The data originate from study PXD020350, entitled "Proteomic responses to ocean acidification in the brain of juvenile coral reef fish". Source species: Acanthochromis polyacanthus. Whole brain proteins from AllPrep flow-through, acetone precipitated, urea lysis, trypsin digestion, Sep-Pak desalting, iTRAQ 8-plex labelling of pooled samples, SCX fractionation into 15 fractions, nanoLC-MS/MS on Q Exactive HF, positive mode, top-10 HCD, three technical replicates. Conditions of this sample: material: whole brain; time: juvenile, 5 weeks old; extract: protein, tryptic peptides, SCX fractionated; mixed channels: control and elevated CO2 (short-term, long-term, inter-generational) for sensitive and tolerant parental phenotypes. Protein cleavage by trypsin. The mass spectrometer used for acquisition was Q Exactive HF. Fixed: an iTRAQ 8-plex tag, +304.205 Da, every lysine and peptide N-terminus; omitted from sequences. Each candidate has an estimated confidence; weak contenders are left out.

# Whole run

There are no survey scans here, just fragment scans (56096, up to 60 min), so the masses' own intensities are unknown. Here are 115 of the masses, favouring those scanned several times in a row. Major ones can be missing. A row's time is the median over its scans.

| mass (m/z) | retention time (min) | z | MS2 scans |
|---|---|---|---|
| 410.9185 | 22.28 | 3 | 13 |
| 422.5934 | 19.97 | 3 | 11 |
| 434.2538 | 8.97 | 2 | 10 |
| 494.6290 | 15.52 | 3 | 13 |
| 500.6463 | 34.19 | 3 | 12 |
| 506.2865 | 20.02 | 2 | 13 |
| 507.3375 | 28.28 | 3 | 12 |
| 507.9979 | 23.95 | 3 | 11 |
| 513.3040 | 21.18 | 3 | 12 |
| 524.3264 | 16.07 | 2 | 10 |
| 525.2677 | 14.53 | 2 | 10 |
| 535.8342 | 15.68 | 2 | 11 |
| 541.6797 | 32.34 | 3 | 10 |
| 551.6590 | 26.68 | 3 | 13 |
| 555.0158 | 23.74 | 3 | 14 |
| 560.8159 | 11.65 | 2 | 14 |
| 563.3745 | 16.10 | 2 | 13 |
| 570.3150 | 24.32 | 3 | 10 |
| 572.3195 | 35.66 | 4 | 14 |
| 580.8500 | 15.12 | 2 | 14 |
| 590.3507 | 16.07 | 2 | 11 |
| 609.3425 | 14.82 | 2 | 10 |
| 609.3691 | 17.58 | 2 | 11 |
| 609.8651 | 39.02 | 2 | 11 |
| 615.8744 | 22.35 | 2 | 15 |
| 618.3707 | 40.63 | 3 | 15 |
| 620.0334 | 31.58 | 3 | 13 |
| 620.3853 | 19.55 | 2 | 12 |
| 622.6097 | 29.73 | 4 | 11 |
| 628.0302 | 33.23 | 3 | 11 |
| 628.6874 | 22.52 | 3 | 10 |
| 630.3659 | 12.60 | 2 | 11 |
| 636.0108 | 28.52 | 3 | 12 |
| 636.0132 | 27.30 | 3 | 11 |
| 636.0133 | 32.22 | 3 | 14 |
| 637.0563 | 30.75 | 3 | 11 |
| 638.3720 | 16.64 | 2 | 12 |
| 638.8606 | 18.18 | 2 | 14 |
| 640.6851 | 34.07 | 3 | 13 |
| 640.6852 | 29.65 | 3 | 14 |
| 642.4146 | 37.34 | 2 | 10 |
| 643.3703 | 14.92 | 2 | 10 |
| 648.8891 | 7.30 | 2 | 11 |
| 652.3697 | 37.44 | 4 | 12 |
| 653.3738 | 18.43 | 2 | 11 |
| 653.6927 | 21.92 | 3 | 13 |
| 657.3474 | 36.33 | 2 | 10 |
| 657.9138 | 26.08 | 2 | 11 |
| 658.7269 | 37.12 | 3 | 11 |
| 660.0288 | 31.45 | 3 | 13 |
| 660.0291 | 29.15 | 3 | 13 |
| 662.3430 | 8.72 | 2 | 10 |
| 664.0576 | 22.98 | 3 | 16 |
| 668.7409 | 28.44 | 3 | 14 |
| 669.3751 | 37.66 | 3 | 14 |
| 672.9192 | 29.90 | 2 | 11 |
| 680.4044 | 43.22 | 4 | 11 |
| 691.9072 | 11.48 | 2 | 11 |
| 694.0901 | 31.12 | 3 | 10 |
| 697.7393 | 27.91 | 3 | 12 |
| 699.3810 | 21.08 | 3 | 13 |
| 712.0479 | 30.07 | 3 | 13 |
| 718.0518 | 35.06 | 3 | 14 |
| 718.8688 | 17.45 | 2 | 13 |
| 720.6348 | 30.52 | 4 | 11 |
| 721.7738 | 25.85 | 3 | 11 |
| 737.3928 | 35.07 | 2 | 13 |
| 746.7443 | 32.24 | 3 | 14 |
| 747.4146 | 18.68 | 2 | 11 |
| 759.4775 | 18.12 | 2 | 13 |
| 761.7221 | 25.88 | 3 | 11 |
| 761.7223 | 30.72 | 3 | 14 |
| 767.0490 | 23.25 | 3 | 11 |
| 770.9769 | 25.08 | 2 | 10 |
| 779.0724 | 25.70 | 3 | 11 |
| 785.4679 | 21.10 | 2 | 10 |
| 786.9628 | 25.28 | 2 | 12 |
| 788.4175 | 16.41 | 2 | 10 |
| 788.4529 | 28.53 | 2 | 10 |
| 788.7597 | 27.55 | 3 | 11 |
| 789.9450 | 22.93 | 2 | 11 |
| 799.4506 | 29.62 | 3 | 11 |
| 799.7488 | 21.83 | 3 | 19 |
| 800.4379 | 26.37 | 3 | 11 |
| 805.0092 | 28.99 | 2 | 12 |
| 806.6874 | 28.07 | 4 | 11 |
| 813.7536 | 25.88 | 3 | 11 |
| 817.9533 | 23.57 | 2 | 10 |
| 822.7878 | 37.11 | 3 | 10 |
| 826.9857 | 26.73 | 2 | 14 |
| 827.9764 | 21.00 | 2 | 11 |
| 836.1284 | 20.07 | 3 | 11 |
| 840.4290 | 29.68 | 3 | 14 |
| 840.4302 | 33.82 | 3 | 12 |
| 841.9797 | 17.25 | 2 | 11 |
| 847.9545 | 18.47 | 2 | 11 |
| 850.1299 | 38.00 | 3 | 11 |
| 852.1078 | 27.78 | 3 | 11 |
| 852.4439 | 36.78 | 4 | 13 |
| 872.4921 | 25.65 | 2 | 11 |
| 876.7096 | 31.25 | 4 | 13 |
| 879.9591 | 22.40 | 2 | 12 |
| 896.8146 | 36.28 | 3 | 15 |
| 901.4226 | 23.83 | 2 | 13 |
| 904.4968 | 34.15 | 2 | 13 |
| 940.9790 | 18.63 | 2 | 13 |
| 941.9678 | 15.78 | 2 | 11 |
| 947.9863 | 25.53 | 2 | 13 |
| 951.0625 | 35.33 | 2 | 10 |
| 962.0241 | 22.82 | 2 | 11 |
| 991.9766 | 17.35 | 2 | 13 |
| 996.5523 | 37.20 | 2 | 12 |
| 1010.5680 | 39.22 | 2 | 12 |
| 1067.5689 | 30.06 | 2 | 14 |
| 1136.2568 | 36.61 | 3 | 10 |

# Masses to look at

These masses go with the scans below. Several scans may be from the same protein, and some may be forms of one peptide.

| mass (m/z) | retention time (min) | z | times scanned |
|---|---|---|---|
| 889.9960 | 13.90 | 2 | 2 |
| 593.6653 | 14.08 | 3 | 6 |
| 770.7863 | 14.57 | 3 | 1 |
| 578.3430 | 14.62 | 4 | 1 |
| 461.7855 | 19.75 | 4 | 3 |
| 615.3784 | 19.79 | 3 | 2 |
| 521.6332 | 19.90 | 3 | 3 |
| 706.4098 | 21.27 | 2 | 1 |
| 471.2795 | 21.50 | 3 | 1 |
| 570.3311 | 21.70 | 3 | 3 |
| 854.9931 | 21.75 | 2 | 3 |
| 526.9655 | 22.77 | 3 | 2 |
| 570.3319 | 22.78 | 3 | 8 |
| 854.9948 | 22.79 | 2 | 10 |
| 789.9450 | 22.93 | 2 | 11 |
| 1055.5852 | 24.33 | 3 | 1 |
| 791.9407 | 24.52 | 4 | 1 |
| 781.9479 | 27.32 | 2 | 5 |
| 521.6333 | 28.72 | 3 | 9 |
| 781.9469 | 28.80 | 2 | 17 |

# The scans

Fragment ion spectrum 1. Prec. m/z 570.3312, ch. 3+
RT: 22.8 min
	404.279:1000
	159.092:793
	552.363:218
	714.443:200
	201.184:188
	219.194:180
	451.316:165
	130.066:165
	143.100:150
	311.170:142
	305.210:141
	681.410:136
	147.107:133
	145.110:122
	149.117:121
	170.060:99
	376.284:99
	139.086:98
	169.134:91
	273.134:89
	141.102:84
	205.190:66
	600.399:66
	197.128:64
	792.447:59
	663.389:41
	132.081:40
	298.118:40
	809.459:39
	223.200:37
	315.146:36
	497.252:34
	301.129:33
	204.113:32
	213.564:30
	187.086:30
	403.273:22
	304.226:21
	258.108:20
Candidates:
  VPVNWQETK, probability 0.99
Protein: Apolipoprotein A-I-1-like (A0A3Q1F658)
Matched peaks: W immonium = 159.09, internal-PV-CO = 169.13, internal-PV = 197.13, internal-QE = 258.11, internal-NW-CO = 273.13, internal-NW = 301.13, tag ion = 305.21, internal-PVN = 311.17, internal-WQ = 315.15, a1 = 376.28, b1 = 404.28, y1 = 451.32, internal-PVNW = 497.25, y2 = 552.36, b3 = 600.40, y3-H2O = 663.39, y3 = 681.41, b4 = 714.44, y4 = 809.46

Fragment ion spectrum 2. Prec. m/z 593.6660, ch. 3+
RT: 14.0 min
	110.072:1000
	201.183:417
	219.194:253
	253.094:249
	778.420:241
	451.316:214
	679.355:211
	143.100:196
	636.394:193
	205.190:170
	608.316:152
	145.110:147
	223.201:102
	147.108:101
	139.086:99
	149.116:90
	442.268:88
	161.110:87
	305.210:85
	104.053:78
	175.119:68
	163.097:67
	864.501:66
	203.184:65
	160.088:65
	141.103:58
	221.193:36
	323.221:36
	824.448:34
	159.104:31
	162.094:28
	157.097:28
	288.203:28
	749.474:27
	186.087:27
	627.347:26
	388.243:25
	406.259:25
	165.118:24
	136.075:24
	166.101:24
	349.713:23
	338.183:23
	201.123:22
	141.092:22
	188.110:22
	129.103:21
Candidates:
  TSDAVHDIGQK, probability 0.99
Protein: Apolipoprotein A-I-1-like (A0A3Q1F658)
Matched peaks: H immonium = 110.07, internal-GQ = 186.09, internal-HD = 253.09, tag ion = 305.21, b1 = 406.26, y1 = 451.32, b3 = 608.32, y3 = 636.39, b4 = 679.36, y4 = 749.47, b5 = 778.42, y5 = 864.50

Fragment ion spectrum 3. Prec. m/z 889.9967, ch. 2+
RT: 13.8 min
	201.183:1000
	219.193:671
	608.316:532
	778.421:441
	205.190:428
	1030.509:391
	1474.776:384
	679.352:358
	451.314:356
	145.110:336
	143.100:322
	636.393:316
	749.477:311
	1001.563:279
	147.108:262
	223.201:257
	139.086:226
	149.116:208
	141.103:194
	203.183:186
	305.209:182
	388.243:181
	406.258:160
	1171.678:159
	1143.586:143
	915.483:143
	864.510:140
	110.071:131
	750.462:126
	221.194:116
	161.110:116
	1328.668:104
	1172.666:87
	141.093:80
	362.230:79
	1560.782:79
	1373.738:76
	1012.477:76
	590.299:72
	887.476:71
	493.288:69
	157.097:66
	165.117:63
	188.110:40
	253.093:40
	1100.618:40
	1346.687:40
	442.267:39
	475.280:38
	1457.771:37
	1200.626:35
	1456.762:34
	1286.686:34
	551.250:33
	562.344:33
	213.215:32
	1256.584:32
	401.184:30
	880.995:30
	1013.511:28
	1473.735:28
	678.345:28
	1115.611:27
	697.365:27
The same neutral mass as scan 2, at another charge and at about the same time. The peaks in common include that scan's b1, b3, b4, b5, y1, y3, y4 and y5.
Candidates:
  TSDAVHDIGQK, probability 0.99
Protein: Apolipoprotein A-I-1-like (A0A3Q1F658)
Matched peaks: H immonium = 110.07, internal-HD = 253.09, tag ion = 305.21, b1 = 406.26, y1 = 451.31, b2-H2O = 475.28, b2 = 493.29, y2-NH3 = 562.34, b3-H2O = 590.30, b3 = 608.32, y3 = 636.39, b4 = 679.35, y4 = 749.48, b5 = 778.42, y5 = 864.51, precursor-H2O(2+) = 881.00, b6 = 915.48, y6 = 1001.56, b7 = 1030.51, y7 = 1100.62, b8 = 1143.59, y8 = 1171.68, b9 = 1200.63, y9 = 1286.69, b10 = 1328.67, y10 = 1373.74

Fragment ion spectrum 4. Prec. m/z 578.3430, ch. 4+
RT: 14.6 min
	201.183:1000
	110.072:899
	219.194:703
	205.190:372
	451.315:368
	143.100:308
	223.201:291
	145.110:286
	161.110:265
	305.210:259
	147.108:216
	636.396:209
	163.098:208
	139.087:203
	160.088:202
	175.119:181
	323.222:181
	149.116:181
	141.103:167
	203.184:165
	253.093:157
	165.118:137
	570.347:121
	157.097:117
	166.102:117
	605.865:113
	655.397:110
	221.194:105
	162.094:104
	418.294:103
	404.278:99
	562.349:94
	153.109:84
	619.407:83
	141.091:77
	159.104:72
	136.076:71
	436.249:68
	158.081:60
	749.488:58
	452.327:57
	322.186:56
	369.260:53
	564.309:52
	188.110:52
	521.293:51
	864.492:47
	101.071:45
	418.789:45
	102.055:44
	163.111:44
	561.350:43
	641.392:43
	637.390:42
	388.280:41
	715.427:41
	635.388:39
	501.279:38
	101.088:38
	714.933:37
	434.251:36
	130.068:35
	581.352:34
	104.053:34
Compared with scan 3, the neutral mass is about 531.36 Da heavier. The peaks in common include that scan's y1, y3, y4 and y5.
Candidates:
  VKTSDAVHDIGQK, probability 0.99
Protein: Apolipoprotein A-I-1-like (A0A3Q1F658)
Matched peaks: Q immonium = 101.07, H immonium = 110.07, tag ion = 305.21, b1 = 404.28, b2(2+) = 418.79, y1 = 451.32, y6(2+) = 501.28, b9(3+) = 521.29, b5-H2O(2+) = 561.35, y2-NH3 = 562.35, b5(2+) = 570.35, b6(2+) = 605.87, y3 = 636.40, b7(2+) = 655.40, b8-H2O(2+) = 714.93, b8-NH3(2+) = 715.43, y4 = 749.49, y5 = 864.49

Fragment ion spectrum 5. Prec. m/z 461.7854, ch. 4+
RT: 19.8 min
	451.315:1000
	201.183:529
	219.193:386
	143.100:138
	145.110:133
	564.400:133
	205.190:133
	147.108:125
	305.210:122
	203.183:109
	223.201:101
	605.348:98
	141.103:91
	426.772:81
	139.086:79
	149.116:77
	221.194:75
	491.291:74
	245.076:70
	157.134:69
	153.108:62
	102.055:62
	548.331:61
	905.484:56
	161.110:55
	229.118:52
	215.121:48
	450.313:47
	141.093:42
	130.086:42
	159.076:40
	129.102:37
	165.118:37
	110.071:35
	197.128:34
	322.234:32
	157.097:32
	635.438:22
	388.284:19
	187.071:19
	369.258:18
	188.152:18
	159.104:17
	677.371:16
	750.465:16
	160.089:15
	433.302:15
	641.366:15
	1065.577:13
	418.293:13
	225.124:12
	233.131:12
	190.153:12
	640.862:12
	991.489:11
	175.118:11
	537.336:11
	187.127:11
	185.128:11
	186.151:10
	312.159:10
Candidates:
  KDELDALK, probability 0.99
Protein: Apolipoprotein A-I-1-like (A0A3Q1F658)
Matched peaks: E immonium = 102.06, tag ion = 305.21, b1(2+) = 369.26, b2(2+) = 426.77, y1 = 451.32, b3(2+) = 491.29, y2 = 564.40, b5(2+) = 605.35, y3 = 635.44, b6(2+) = 640.86, b6(2+)+i = 641.37, y4 = 750.47

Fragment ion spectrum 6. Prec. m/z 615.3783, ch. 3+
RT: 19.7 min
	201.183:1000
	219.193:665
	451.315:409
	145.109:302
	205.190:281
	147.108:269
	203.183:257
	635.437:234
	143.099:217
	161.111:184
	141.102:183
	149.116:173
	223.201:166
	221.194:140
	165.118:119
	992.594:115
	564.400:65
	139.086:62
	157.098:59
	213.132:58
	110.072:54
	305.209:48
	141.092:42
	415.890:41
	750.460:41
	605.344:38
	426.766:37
The same neutral mass as scan 5, at another charge and at about the same time. The peaks in common include scan 5's b2(2+), b5(2+), y1, y2, y3 and y4.
Candidates:
  KDELDALK, probability 0.99
Protein: Apolipoprotein A-I-1-like (A0A3Q1F658)
Matched peaks: tag ion = 305.21, b2(2+) = 426.77, y1 = 451.32, y2 = 564.40, b5(2+) = 605.34, y3 = 635.44, y4 = 750.46, y6 = 992.59

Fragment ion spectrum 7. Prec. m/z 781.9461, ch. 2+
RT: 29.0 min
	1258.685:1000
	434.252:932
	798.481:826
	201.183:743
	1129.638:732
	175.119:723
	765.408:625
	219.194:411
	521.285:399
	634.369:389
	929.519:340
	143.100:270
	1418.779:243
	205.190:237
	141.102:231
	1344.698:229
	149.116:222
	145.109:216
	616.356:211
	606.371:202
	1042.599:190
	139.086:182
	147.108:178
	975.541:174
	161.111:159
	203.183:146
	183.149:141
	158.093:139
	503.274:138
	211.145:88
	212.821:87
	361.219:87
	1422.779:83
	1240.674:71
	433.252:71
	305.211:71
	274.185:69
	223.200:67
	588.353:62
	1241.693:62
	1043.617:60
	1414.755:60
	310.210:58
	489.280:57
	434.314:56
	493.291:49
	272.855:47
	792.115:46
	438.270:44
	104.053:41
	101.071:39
Candidates:
  ESLMPIVQSVR, probability 0.99
Protein: Apolipoprotein A-I-1-like (A0A3Q1F658)
Matched peaks: Q immonium = 101.07, M immonium = 104.05, y1-NH3 = 158.09, y1 = 175.12, internal-PI-CO = 183.15, internal-PI = 211.15, y2 = 274.19, tag ion = 305.21, internal-PIV = 310.21, y3 = 361.22, b1 = 434.25, internal-PIVQ = 438.27, y4 = 489.28, a2 = 493.29, b2-H2O = 503.27, b2 = 521.29, y5 = 588.35, a3 = 606.37, b3-H2O = 616.36, b3 = 634.37, b4 = 765.41, y7 = 798.48, y8 = 929.52, b6 = 975.54, y9 = 1042.60, y10 = 1129.64

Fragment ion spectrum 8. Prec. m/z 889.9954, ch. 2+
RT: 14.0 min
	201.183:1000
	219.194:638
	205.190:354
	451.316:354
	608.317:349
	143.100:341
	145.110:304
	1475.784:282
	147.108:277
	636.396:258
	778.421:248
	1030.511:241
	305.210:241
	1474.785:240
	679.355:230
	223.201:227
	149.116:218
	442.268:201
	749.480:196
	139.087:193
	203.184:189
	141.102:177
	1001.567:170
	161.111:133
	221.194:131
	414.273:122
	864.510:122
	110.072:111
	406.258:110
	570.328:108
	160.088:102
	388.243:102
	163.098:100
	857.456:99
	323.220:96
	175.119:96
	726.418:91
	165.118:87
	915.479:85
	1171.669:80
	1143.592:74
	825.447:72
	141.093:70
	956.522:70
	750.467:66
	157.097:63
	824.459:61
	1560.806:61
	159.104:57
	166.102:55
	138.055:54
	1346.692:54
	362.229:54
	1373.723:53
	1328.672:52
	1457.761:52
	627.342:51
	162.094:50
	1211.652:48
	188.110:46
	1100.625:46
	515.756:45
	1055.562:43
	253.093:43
Same neutral mass as scan 2, at another charge and at about the same time. Shared peaks include that scan's b1, b3, b4, b5, y1, y3, y4 and y5.
Candidates:
  TSDAVHDIGQK, probability 0.99
Protein: Apolipoprotein A-I-1-like (A0A3Q1F658)
Matched peaks: H immonium = 110.07, tag ion = 305.21, b1 = 406.26, y1 = 451.32, b7(2+) = 515.76, b3 = 608.32, y3 = 636.40, b4 = 679.36, y4 = 749.48, b5 = 778.42, y5 = 864.51, b6 = 915.48, y6 = 1001.57, b7 = 1030.51, y7 = 1100.63, b8 = 1143.59, y8 = 1171.67, b10 = 1328.67, y10 = 1373.72

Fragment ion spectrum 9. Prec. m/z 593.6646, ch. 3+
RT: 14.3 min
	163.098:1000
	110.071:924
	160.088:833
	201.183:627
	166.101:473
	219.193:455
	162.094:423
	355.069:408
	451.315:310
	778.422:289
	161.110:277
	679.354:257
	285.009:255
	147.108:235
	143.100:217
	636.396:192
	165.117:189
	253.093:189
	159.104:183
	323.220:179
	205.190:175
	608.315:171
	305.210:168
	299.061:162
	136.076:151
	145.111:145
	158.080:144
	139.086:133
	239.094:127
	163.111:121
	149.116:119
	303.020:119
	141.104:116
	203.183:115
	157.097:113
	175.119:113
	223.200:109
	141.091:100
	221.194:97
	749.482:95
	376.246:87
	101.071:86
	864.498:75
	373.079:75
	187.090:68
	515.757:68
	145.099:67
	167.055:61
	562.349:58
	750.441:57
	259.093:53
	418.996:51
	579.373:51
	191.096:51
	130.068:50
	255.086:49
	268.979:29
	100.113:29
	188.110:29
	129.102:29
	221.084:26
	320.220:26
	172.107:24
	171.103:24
Same precursor as scan 2 and at about the same time. The peaks in common include that scan's b3, b4, b5, y1, y3, y4 and y5.
Candidates:
  TSDAVHDIGQK, probability 0.99
Protein: Apolipoprotein A-I-1-like (A0A3Q1F658)
Matched peaks: Q immonium = 101.07, H immonium = 110.07, tag ion = 305.21, y1 = 451.32, b7(2+) = 515.76, y2-NH3 = 562.35, y2 = 579.37, b3 = 608.32, y3 = 636.40, b4 = 679.35, y4 = 749.48, b5 = 778.42, y5 = 864.50

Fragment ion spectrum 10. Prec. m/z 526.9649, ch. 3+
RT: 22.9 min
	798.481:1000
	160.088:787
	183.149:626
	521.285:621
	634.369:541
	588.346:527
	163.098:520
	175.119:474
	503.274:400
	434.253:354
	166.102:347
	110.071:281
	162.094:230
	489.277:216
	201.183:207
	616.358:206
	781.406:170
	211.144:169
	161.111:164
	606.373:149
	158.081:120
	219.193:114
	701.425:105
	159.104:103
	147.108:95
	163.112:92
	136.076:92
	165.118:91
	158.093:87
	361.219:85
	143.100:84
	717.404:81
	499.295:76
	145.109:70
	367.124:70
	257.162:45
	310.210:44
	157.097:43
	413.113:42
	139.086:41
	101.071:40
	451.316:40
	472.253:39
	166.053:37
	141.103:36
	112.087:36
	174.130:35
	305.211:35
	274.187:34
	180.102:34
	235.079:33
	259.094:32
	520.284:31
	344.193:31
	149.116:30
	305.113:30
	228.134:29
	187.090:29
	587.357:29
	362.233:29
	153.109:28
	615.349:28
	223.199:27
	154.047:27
Against scan 7, this peptide measures about 16.00 Da heavier. Shared peaks include that scan's b2, b3, y1, y2, y3, y4, y5 and y7. Moved by the same mass: that scan's b4 to 781.41.
Candidates:
  ESLM[Oxidation]PIVQSVR, probability 0.99
Protein: Apolipoprotein A-I-1-like (A0A3Q1F658)
Matched peaks: Q immonium = 101.07, R-NH3 immonium = 112.09, y1-NH3 = 158.09, y1 = 175.12, internal-PI-CO = 183.15, internal-PI = 211.14, internal-VQ = 228.13, y2-NH3 = 257.16, y2 = 274.19, tag ion = 305.21, internal-PIV = 310.21, y3-NH3 = 344.19, y3 = 361.22, b1 = 434.25, y4-NH3 = 472.25, y4 = 489.28, b2-H2O = 503.27, b2 = 521.29, y5 = 588.35, a3 = 606.37, b3-H2O = 616.36, b3 = 634.37, y6 = 701.43, b4-CH4SO = 717.40, b4 = 781.41, y7 = 798.48

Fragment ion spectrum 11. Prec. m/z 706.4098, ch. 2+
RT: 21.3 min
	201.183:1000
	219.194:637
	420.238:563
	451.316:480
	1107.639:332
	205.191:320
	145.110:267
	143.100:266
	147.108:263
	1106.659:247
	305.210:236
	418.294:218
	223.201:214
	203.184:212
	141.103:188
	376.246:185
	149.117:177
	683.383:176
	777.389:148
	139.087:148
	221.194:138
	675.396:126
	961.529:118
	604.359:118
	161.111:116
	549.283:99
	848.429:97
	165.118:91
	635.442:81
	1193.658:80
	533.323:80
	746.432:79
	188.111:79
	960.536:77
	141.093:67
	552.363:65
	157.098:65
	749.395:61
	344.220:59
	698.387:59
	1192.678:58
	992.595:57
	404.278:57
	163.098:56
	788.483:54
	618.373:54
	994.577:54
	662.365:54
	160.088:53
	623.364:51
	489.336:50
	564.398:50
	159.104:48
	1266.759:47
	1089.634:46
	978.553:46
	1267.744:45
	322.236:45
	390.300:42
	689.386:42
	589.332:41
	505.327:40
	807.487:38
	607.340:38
Relative to scan 5, the neutral mass is about 432.31 Da lighter. Recurring here: that scan's y1, y2 and y3.
Candidates:
  DELDALK, probability 0.90
Protein: Apolipoprotein A-I-1-like (A0A3Q1F658)
Matched peaks: tag ion = 305.21, b1 = 420.24, y1 = 451.32, b2 = 549.28, y2 = 564.40, y3 = 635.44, b3 = 662.37, a4 = 749.40, b4 = 777.39, b5 = 848.43, b6 = 961.53, y6 = 992.60
Likely co-fragmented peptide: DLAALGDK/2 at m/z 705.92, with b2 = 533.32, b3 = 604.36, y3 = 623.36, b4 = 675.40, b5 = 788.48, y5 = 807.49

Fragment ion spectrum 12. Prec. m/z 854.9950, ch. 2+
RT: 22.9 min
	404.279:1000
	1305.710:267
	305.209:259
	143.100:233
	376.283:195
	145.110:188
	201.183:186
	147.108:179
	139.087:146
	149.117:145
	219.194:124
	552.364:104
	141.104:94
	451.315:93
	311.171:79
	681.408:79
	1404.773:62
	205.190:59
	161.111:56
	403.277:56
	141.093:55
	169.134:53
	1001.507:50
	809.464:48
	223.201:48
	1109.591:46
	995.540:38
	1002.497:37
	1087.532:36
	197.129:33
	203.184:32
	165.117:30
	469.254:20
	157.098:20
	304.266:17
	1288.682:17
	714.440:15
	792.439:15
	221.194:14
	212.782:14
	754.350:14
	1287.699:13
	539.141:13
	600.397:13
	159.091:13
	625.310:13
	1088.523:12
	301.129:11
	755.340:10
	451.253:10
The same neutral mass as scan 1, in a different charge state and at about the same time. Shared peaks include scan 1's b1, b3, b4, y1, y2, y3 and y4.
Candidates:
  VPVNWQETK, probability 0.99
Protein: Apolipoprotein A-I-1-like (A0A3Q1F658)
Matched peaks: W immonium = 159.09, internal-PV-CO = 169.13, internal-PV = 197.13, internal-NW = 301.13, tag ion = 305.21, internal-PVN = 311.17, a1 = 376.28, b1 = 404.28, y1 = 451.32, y2 = 552.36, b3 = 600.40, internal-PVNWQ = 625.31, y3 = 681.41, b4 = 714.44, internal-PVNWQE = 754.35, y4-NH3 = 792.44, y4 = 809.46, y5 = 995.54, y6 = 1109.59, y8-H2O = 1287.70, y8-NH3 = 1288.68, y8 = 1305.71

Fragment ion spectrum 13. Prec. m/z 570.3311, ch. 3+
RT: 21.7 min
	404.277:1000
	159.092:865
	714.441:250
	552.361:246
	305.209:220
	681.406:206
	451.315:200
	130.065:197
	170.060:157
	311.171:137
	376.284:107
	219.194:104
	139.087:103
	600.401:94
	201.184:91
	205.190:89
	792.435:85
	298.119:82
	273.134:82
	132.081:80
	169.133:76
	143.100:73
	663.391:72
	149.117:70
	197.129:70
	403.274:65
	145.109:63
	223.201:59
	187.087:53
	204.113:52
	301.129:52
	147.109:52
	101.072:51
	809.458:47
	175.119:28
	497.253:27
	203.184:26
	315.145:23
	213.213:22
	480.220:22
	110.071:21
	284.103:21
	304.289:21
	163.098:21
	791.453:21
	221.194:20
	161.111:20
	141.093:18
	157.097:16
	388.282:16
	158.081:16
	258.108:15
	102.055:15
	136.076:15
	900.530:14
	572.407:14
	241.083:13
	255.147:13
Same precursor as scan 1. The peaks in common include that scan's b1, b3, b4, y1, y2, y3 and y4.
Candidates:
  VPVNWQETK, probability 0.99
Protein: Apolipoprotein A-I-1-like (A0A3Q1F658)
Matched peaks: Q immonium = 101.07, E immonium = 102.06, W immonium = 159.09, internal-PV-CO = 169.13, internal-PV = 197.13, internal-QE = 258.11, internal-NW-CO = 273.13, internal-NW = 301.13, tag ion = 305.21, internal-PVN = 311.17, internal-WQ = 315.15, a1 = 376.28, b1 = 404.28, y1 = 451.32, y2 = 552.36, a3 = 572.41, b3 = 600.40, y3-H2O = 663.39, y3 = 681.41, b4 = 714.44, y4-H2O = 791.45, y4-NH3 = 792.44, y4 = 809.46, b5 = 900.53

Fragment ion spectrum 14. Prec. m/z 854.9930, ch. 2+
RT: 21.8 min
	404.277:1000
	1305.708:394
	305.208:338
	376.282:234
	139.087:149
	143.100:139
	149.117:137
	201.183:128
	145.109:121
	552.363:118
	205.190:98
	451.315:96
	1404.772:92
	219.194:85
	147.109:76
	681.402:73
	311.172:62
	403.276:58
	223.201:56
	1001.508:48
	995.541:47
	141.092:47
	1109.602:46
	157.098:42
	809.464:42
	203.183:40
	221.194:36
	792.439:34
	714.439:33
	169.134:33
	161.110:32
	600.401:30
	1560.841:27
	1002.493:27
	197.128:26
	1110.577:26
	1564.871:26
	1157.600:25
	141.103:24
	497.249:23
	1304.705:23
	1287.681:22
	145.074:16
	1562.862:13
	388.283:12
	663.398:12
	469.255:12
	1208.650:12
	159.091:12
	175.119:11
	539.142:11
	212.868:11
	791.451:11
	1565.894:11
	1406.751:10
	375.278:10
Same neutral mass as scan 13, in a different charge state and at about the same time. The peaks in common include that scan's b1, b3, b4, y1, y2, y3 and y4.
Candidates:
  VPVNWQETK, probability 0.99
Protein: Apolipoprotein A-I-1-like (A0A3Q1F658)
Matched peaks: W immonium = 159.09, internal-PV-CO = 169.13, internal-PV = 197.13, tag ion = 305.21, internal-PVN = 311.17, a1 = 376.28, b1 = 404.28, y1 = 451.32, internal-PVNW = 497.25, y2 = 552.36, b3 = 600.40, y3-H2O = 663.40, y3 = 681.40, b4 = 714.44, y4-H2O = 791.45, y4-NH3 = 792.44, y4 = 809.46, y5 = 995.54, y6 = 1109.60, y7 = 1208.65, y8-H2O = 1287.68, y8 = 1305.71

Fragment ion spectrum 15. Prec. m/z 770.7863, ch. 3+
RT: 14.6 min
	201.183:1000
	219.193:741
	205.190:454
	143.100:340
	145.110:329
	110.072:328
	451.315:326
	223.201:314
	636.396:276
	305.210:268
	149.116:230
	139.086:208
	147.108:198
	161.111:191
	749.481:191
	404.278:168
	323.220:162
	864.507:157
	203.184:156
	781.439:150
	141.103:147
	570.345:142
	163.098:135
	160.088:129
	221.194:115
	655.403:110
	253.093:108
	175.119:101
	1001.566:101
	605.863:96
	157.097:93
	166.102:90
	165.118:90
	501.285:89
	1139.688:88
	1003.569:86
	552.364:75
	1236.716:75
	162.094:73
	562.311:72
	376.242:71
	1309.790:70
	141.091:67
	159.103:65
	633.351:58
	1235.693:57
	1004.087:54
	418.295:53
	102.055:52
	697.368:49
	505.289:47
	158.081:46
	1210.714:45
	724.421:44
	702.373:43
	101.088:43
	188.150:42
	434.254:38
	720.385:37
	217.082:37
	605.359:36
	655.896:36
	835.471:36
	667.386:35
The same neutral mass as scan 4, at another charge and at about the same time. Recurring here: that scan's b5(2+), b6(2+), b7(2+), y1, y3, y4, y5 and y6(2+).
Candidates:
  VKTSDAVHDIGQK, probability 0.99
Protein: Apolipoprotein A-I-1-like (A0A3Q1F658)
Matched peaks: H immonium = 110.07, tag ion = 305.21, b1 = 404.28, y1 = 451.32, y6(2+) = 501.29, b5(2+) = 570.35, b6(2+) = 605.86, y3 = 636.40, b7(2+) = 655.40, y4 = 749.48, b9(2+) = 781.44, y5 = 864.51, y6 = 1001.57, b5 = 1139.69, b6 = 1210.71, b7 = 1309.79

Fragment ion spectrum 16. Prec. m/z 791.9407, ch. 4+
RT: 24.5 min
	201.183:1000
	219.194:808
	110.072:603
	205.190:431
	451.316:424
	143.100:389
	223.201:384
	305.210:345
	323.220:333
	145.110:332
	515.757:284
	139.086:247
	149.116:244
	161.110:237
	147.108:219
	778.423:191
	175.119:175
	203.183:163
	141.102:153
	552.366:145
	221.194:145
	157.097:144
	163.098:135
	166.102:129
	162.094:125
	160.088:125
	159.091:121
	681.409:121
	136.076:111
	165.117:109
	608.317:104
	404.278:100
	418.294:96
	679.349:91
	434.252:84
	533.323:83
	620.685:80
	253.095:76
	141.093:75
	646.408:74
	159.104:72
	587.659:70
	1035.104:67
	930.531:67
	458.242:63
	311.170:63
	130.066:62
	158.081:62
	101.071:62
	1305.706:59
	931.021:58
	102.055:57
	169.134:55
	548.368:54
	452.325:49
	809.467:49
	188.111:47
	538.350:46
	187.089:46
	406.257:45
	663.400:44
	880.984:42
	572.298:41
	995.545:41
Against scan 3, the neutral mass is about 1385.75 Da heavier. Shared peaks include scan 3's b1, b3, b4, b5 and y1.
Candidates:
  TSDAVHDIGQKVPVNWQETK, probability 0.99
Protein: Apolipoprotein A-I-1-like (A0A3Q1F658)
Matched peaks: Q immonium = 101.07, E immonium = 102.06, H immonium = 110.07, W immonium = 159.09, tag ion = 305.21, internal-PVN = 311.17, b1 = 406.26, y1 = 451.32, b6(2+) = 458.24, b7(2+) = 515.76, y2 = 552.37, b8(2+) = 572.30, b11(3+) = 587.66, b3 = 608.32, b12(3+) = 620.69, y3-H2O = 663.40, b4 = 679.35, y3 = 681.41, b5 = 778.42, y4 = 809.47, b11(2+) = 880.98, b12(2+) = 930.53, y5 = 995.55, y8 = 1305.71

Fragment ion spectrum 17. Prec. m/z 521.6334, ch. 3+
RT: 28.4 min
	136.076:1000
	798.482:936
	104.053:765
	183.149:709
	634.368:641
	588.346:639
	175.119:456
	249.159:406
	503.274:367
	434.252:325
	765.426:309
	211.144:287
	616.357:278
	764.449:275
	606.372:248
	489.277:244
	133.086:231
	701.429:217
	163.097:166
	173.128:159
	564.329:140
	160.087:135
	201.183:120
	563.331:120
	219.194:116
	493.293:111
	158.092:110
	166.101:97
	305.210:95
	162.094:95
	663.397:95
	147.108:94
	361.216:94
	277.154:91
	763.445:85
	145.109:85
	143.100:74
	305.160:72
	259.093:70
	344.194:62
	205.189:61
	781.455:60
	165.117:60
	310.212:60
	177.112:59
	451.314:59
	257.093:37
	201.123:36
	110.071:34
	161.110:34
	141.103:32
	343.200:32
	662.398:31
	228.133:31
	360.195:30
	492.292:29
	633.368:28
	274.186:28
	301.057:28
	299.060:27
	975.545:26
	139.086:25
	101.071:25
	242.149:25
The same neutral mass as scan 7, in a different charge state. The peaks in common include that scan's b3, b6, y1, y2, y3, y4, y5 and y7.
Candidates:
  ESLMPIVQSVR, probability 0.99
Protein: Apolipoprotein A-I-1-like (A0A3Q1F658)
Matched peaks: Q immonium = 101.07, M immonium = 104.05, y1-NH3 = 158.09, internal-SL-CO = 173.13, y1 = 175.12, internal-PI-CO = 183.15, internal-SL = 201.12, internal-PI = 211.14, internal-VQ = 228.13, y2 = 274.19, tag ion = 305.21, internal-PIV = 310.21, y3-NH3 = 344.19, y3 = 361.22, b1 = 434.25, y4 = 489.28, a2 = 493.29, b2-H2O = 503.27, y5 = 588.35, a3 = 606.37, b3-H2O = 616.36, b3 = 634.37, y6 = 701.43, y7-NH3 = 781.46, y7 = 798.48, b6 = 975.55

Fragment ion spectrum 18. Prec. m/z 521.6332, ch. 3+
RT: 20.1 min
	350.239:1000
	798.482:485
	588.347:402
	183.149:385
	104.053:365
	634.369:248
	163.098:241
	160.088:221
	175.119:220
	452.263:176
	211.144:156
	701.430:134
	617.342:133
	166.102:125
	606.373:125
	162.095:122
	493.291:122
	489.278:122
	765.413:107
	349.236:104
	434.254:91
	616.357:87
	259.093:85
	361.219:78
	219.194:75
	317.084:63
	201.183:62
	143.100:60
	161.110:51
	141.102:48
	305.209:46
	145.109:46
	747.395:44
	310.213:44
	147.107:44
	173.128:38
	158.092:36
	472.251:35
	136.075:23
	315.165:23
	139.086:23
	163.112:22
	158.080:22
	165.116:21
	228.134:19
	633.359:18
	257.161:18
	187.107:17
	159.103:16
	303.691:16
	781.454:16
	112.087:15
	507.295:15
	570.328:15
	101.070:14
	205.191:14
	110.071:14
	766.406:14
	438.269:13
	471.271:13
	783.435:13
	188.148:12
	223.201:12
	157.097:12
Same neutral mass as scan 7, at another charge, but 9 min earlier. Shared peaks include scan 7's b1, b3, b4, y1, y3, y4, y5 and y7.
Candidates:
  ESLMPIVQSVR, probability 0.99
Protein: Apolipoprotein A-I-1-like (A0A3Q1F658)
Matched peaks: Q immonium = 101.07, M immonium = 104.05, R-NH3 immonium = 112.09, y1-NH3 = 158.09, y1 = 175.12, internal-PI-CO = 183.15, internal-SV = 187.11, internal-PI = 211.14, internal-VQ = 228.13, y2-NH3 = 257.16, internal-PIV = 310.21, internal-VQS = 315.17, y3 = 361.22, b1 = 434.25, internal-PIVQ = 438.27, y4-H2O = 471.27, y4-NH3 = 472.25, y4 = 489.28, a2 = 493.29, y5 = 588.35, a3 = 606.37, b3-H2O = 616.36, b3 = 634.37, y6 = 701.43, b4-H2O = 747.40, b4 = 765.41, y7-NH3 = 781.45, y7 = 798.48

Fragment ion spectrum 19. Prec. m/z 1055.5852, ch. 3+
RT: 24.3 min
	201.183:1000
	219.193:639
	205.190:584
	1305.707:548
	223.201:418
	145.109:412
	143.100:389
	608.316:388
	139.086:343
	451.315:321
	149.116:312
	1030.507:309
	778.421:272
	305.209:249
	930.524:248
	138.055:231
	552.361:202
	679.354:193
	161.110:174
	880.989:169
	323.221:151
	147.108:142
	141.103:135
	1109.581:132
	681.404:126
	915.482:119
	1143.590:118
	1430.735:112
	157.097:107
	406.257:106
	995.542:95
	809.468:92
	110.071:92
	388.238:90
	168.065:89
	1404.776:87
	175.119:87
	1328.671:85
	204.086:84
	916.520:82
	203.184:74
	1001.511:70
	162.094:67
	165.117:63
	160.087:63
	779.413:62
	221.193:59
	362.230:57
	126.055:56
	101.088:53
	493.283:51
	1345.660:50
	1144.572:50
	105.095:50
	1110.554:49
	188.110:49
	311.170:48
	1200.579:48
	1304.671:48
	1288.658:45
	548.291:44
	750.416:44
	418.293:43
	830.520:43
Same neutral mass as scan 16, at another charge and at about the same time. Shared peaks include that scan's b11(2+), b12(2+), y1, y2, y3, y4, y5 and y8.
Candidates:
  TSDAVHDIGQKVPVNWQETK, probability 0.99
Protein: Apolipoprotein A-I-1-like (A0A3Q1F658)
Matched peaks: H immonium = 110.07, tag ion = 305.21, internal-PVN = 311.17, b1 = 406.26, y1 = 451.32, y2 = 552.36, b3 = 608.32, b4 = 679.35, y3 = 681.40, b5 = 778.42, y4 = 809.47, b11(2+) = 880.99, b6 = 915.48, b12(2+) = 930.52, y5 = 995.54, b7 = 1030.51, y6 = 1109.58, b8 = 1143.59, y8 = 1305.71, b10 = 1328.67, y9 = 1404.78

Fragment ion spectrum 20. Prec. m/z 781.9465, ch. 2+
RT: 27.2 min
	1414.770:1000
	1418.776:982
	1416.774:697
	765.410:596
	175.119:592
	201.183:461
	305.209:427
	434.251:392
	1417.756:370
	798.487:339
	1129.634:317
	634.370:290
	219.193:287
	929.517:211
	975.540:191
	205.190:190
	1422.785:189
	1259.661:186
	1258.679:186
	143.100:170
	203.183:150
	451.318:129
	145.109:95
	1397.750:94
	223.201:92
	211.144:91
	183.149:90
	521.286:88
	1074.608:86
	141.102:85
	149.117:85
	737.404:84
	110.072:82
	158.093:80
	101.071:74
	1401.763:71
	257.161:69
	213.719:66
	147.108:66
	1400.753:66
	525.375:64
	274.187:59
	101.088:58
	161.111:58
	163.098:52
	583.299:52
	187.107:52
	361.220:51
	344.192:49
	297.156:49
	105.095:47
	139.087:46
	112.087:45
The same neutral mass as scan 17, in a different charge state. The peaks in common include that scan's b1, b3, b6, y1, y2, y3 and y7.
Candidates:
  ESLMPIVQSVR, probability 0.99
Protein: Apolipoprotein A-I-1-like (A0A3Q1F658)
Matched peaks: Q immonium = 101.07, R-NH3 immonium = 112.09, y1-NH3 = 158.09, y1 = 175.12, y2-NH3 = 257.16, y2 = 274.19, y3-NH3 = 344.19, y3 = 361.22, b1 = 434.25, b2 = 521.29, b3 = 634.37, b4 = 765.41, y7 = 798.49, y8 = 929.52, b6 = 975.54, b7 = 1074.61, y10 = 1129.63

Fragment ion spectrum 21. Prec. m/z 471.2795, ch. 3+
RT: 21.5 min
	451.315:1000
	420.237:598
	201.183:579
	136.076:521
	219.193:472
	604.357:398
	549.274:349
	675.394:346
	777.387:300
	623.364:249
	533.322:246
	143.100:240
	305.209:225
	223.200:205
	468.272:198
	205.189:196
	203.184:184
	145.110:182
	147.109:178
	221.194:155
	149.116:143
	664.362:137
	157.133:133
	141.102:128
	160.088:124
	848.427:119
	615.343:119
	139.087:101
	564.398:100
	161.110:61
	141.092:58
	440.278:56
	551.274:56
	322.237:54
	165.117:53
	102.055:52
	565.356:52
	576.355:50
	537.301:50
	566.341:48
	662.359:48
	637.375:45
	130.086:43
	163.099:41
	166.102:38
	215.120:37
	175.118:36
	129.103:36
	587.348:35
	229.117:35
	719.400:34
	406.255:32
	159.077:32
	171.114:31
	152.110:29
Same neutral mass as scan 11, in a different charge state and at about the same time. Recurring here: that scan's b1, b2, b3, b4, b5, y1 and y2.
Candidates:
  DELDALK, probability 0.98
Protein: Apolipoprotein A-I-1-like (A0A3Q1F658)
Matched peaks: E immonium = 102.06, tag ion = 305.21, b1 = 420.24, y1 = 451.32, b2 = 549.27, y2 = 564.40, b3 = 662.36, b4 = 777.39, b5 = 848.43

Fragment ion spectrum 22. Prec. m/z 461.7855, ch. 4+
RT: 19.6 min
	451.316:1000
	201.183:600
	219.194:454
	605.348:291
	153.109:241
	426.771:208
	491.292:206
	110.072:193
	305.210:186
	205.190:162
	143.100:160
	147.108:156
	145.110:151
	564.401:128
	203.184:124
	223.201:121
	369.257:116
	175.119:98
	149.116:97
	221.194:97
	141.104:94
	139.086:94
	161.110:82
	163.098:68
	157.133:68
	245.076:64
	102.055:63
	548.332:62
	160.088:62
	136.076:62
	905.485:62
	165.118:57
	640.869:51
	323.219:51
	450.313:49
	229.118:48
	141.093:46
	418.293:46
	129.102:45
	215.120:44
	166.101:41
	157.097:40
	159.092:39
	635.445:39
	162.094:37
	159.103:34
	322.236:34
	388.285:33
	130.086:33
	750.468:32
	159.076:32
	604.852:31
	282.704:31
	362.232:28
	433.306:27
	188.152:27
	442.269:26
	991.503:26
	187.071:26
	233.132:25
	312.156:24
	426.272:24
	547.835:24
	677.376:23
The same neutral mass as scan 6, at another charge and at about the same time. Shared peaks include that scan's b2(2+), b5(2+), y1, y2, y3 and y4.
Candidates:
  KDELDALK, probability 0.99
Protein: Apolipoprotein A-I-1-like (A0A3Q1F658)
Matched peaks: E immonium = 102.06, y2(2+) = 282.70, tag ion = 305.21, b1(2+) = 369.26, b2(2+) = 426.77, y1-H2O = 433.31, y1 = 451.32, b3(2+) = 491.29, b4(2+) = 547.84, y2 = 564.40, b5(2+) = 605.35, y3 = 635.45, b6(2+) = 640.87, y4 = 750.47

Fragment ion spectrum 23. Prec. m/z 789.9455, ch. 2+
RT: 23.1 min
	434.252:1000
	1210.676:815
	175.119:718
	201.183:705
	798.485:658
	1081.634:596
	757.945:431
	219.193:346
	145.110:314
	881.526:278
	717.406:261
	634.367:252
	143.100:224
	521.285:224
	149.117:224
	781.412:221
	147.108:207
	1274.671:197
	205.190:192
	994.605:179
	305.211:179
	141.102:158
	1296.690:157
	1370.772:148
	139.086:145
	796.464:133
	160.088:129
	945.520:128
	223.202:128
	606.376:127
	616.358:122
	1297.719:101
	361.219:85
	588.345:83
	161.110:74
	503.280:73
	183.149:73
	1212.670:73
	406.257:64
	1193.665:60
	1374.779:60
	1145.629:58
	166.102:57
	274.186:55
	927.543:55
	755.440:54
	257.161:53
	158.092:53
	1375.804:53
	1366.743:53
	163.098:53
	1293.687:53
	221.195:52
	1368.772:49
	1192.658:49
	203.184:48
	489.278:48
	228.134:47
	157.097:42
The same neutral mass as scan 10, at another charge and at about the same time. Shared peaks include scan 10's b3, b4, y1, y2, y3, y4, y5 and y7.
Candidates:
  ESLM[Oxidation]PIVQSVR, probability 0.99
Protein: Apolipoprotein A-I-1-like (A0A3Q1F658)
Matched peaks: y1-NH3 = 158.09, y1 = 175.12, y2-NH3 = 257.16, y2 = 274.19, tag ion = 305.21, y3 = 361.22, a1 = 406.26, b1 = 434.25, y4 = 489.28, b2-H2O = 503.28, b2 = 521.29, y5 = 588.35, a3 = 606.38, b3-H2O = 616.36, b3 = 634.37, b4-CH4SO = 717.41, precursor-CH4SO(2+) = 757.95, b4 = 781.41, y7 = 798.49, b6-CH4SO = 927.54, y8 = 945.52, y9-CH4SO = 994.61, y10-CH4SO = 1081.63, y10 = 1145.63

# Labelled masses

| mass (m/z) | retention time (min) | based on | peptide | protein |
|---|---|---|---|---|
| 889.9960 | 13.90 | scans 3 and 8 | TSDAVHDIGQK | Apolipoprotein A-I-1-like (A0A3Q1F658) |
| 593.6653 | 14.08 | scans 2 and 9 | TSDAVHDIGQK | Apolipoprotein A-I-1-like (A0A3Q1F658) |
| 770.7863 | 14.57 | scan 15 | VKTSDAVHDIGQK | Apolipoprotein A-I-1-like (A0A3Q1F658) |
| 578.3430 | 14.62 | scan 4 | VKTSDAVHDIGQK | Apolipoprotein A-I-1-like (A0A3Q1F658) |
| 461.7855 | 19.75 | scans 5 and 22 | KDELDALK | Apolipoprotein A-I-1-like (A0A3Q1F658) |
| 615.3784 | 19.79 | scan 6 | KDELDALK | Apolipoprotein A-I-1-like (A0A3Q1F658) |
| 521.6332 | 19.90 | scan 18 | ESLMPIVQSVR | Apolipoprotein A-I-1-like (A0A3Q1F658) |
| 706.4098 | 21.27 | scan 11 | DELDALK | Apolipoprotein A-I-1-like (A0A3Q1F658) |
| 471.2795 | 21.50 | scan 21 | DELDALK | Apolipoprotein A-I-1-like (A0A3Q1F658) |
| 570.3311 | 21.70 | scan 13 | VPVNWQETK | Apolipoprotein A-I-1-like (A0A3Q1F658) |
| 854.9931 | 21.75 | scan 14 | VPVNWQETK | Apolipoprotein A-I-1-like (A0A3Q1F658) |
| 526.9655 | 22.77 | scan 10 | ESLM[Oxidation]PIVQSVR | Apolipoprotein A-I-1-like (A0A3Q1F658) |
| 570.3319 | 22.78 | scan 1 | VPVNWQETK | Apolipoprotein A-I-1-like (A0A3Q1F658) |
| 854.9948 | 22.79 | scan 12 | VPVNWQETK | Apolipoprotein A-I-1-like (A0A3Q1F658) |
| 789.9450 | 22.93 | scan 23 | ESLM[Oxidation]PIVQSVR | Apolipoprotein A-I-1-like (A0A3Q1F658) |
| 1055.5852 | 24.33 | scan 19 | TSDAVHDIGQKVPVNWQETK | Apolipoprotein A-I-1-like (A0A3Q1F658) |
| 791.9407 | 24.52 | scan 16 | TSDAVHDIGQKVPVNWQETK | Apolipoprotein A-I-1-like (A0A3Q1F658) |
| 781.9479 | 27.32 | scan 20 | ESLMPIVQSVR | Apolipoprotein A-I-1-like (A0A3Q1F658) |
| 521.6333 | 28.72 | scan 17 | ESLMPIVQSVR | Apolipoprotein A-I-1-like (A0A3Q1F658) |
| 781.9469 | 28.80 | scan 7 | ESLMPIVQSVR | Apolipoprotein A-I-1-like (A0A3Q1F658) |

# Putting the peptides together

- Scans 1, 2, 3, 4, 5, 6, 7, 8, 9, 10, 11, 12, 13, 14, 15, 16, 17, 18, 19, 20, 21, 22 and 23: 7 peptides of Apolipoprotein A-I-1-like (A0A3Q1F658). These scans cover residues 134-174 of its 234 residues.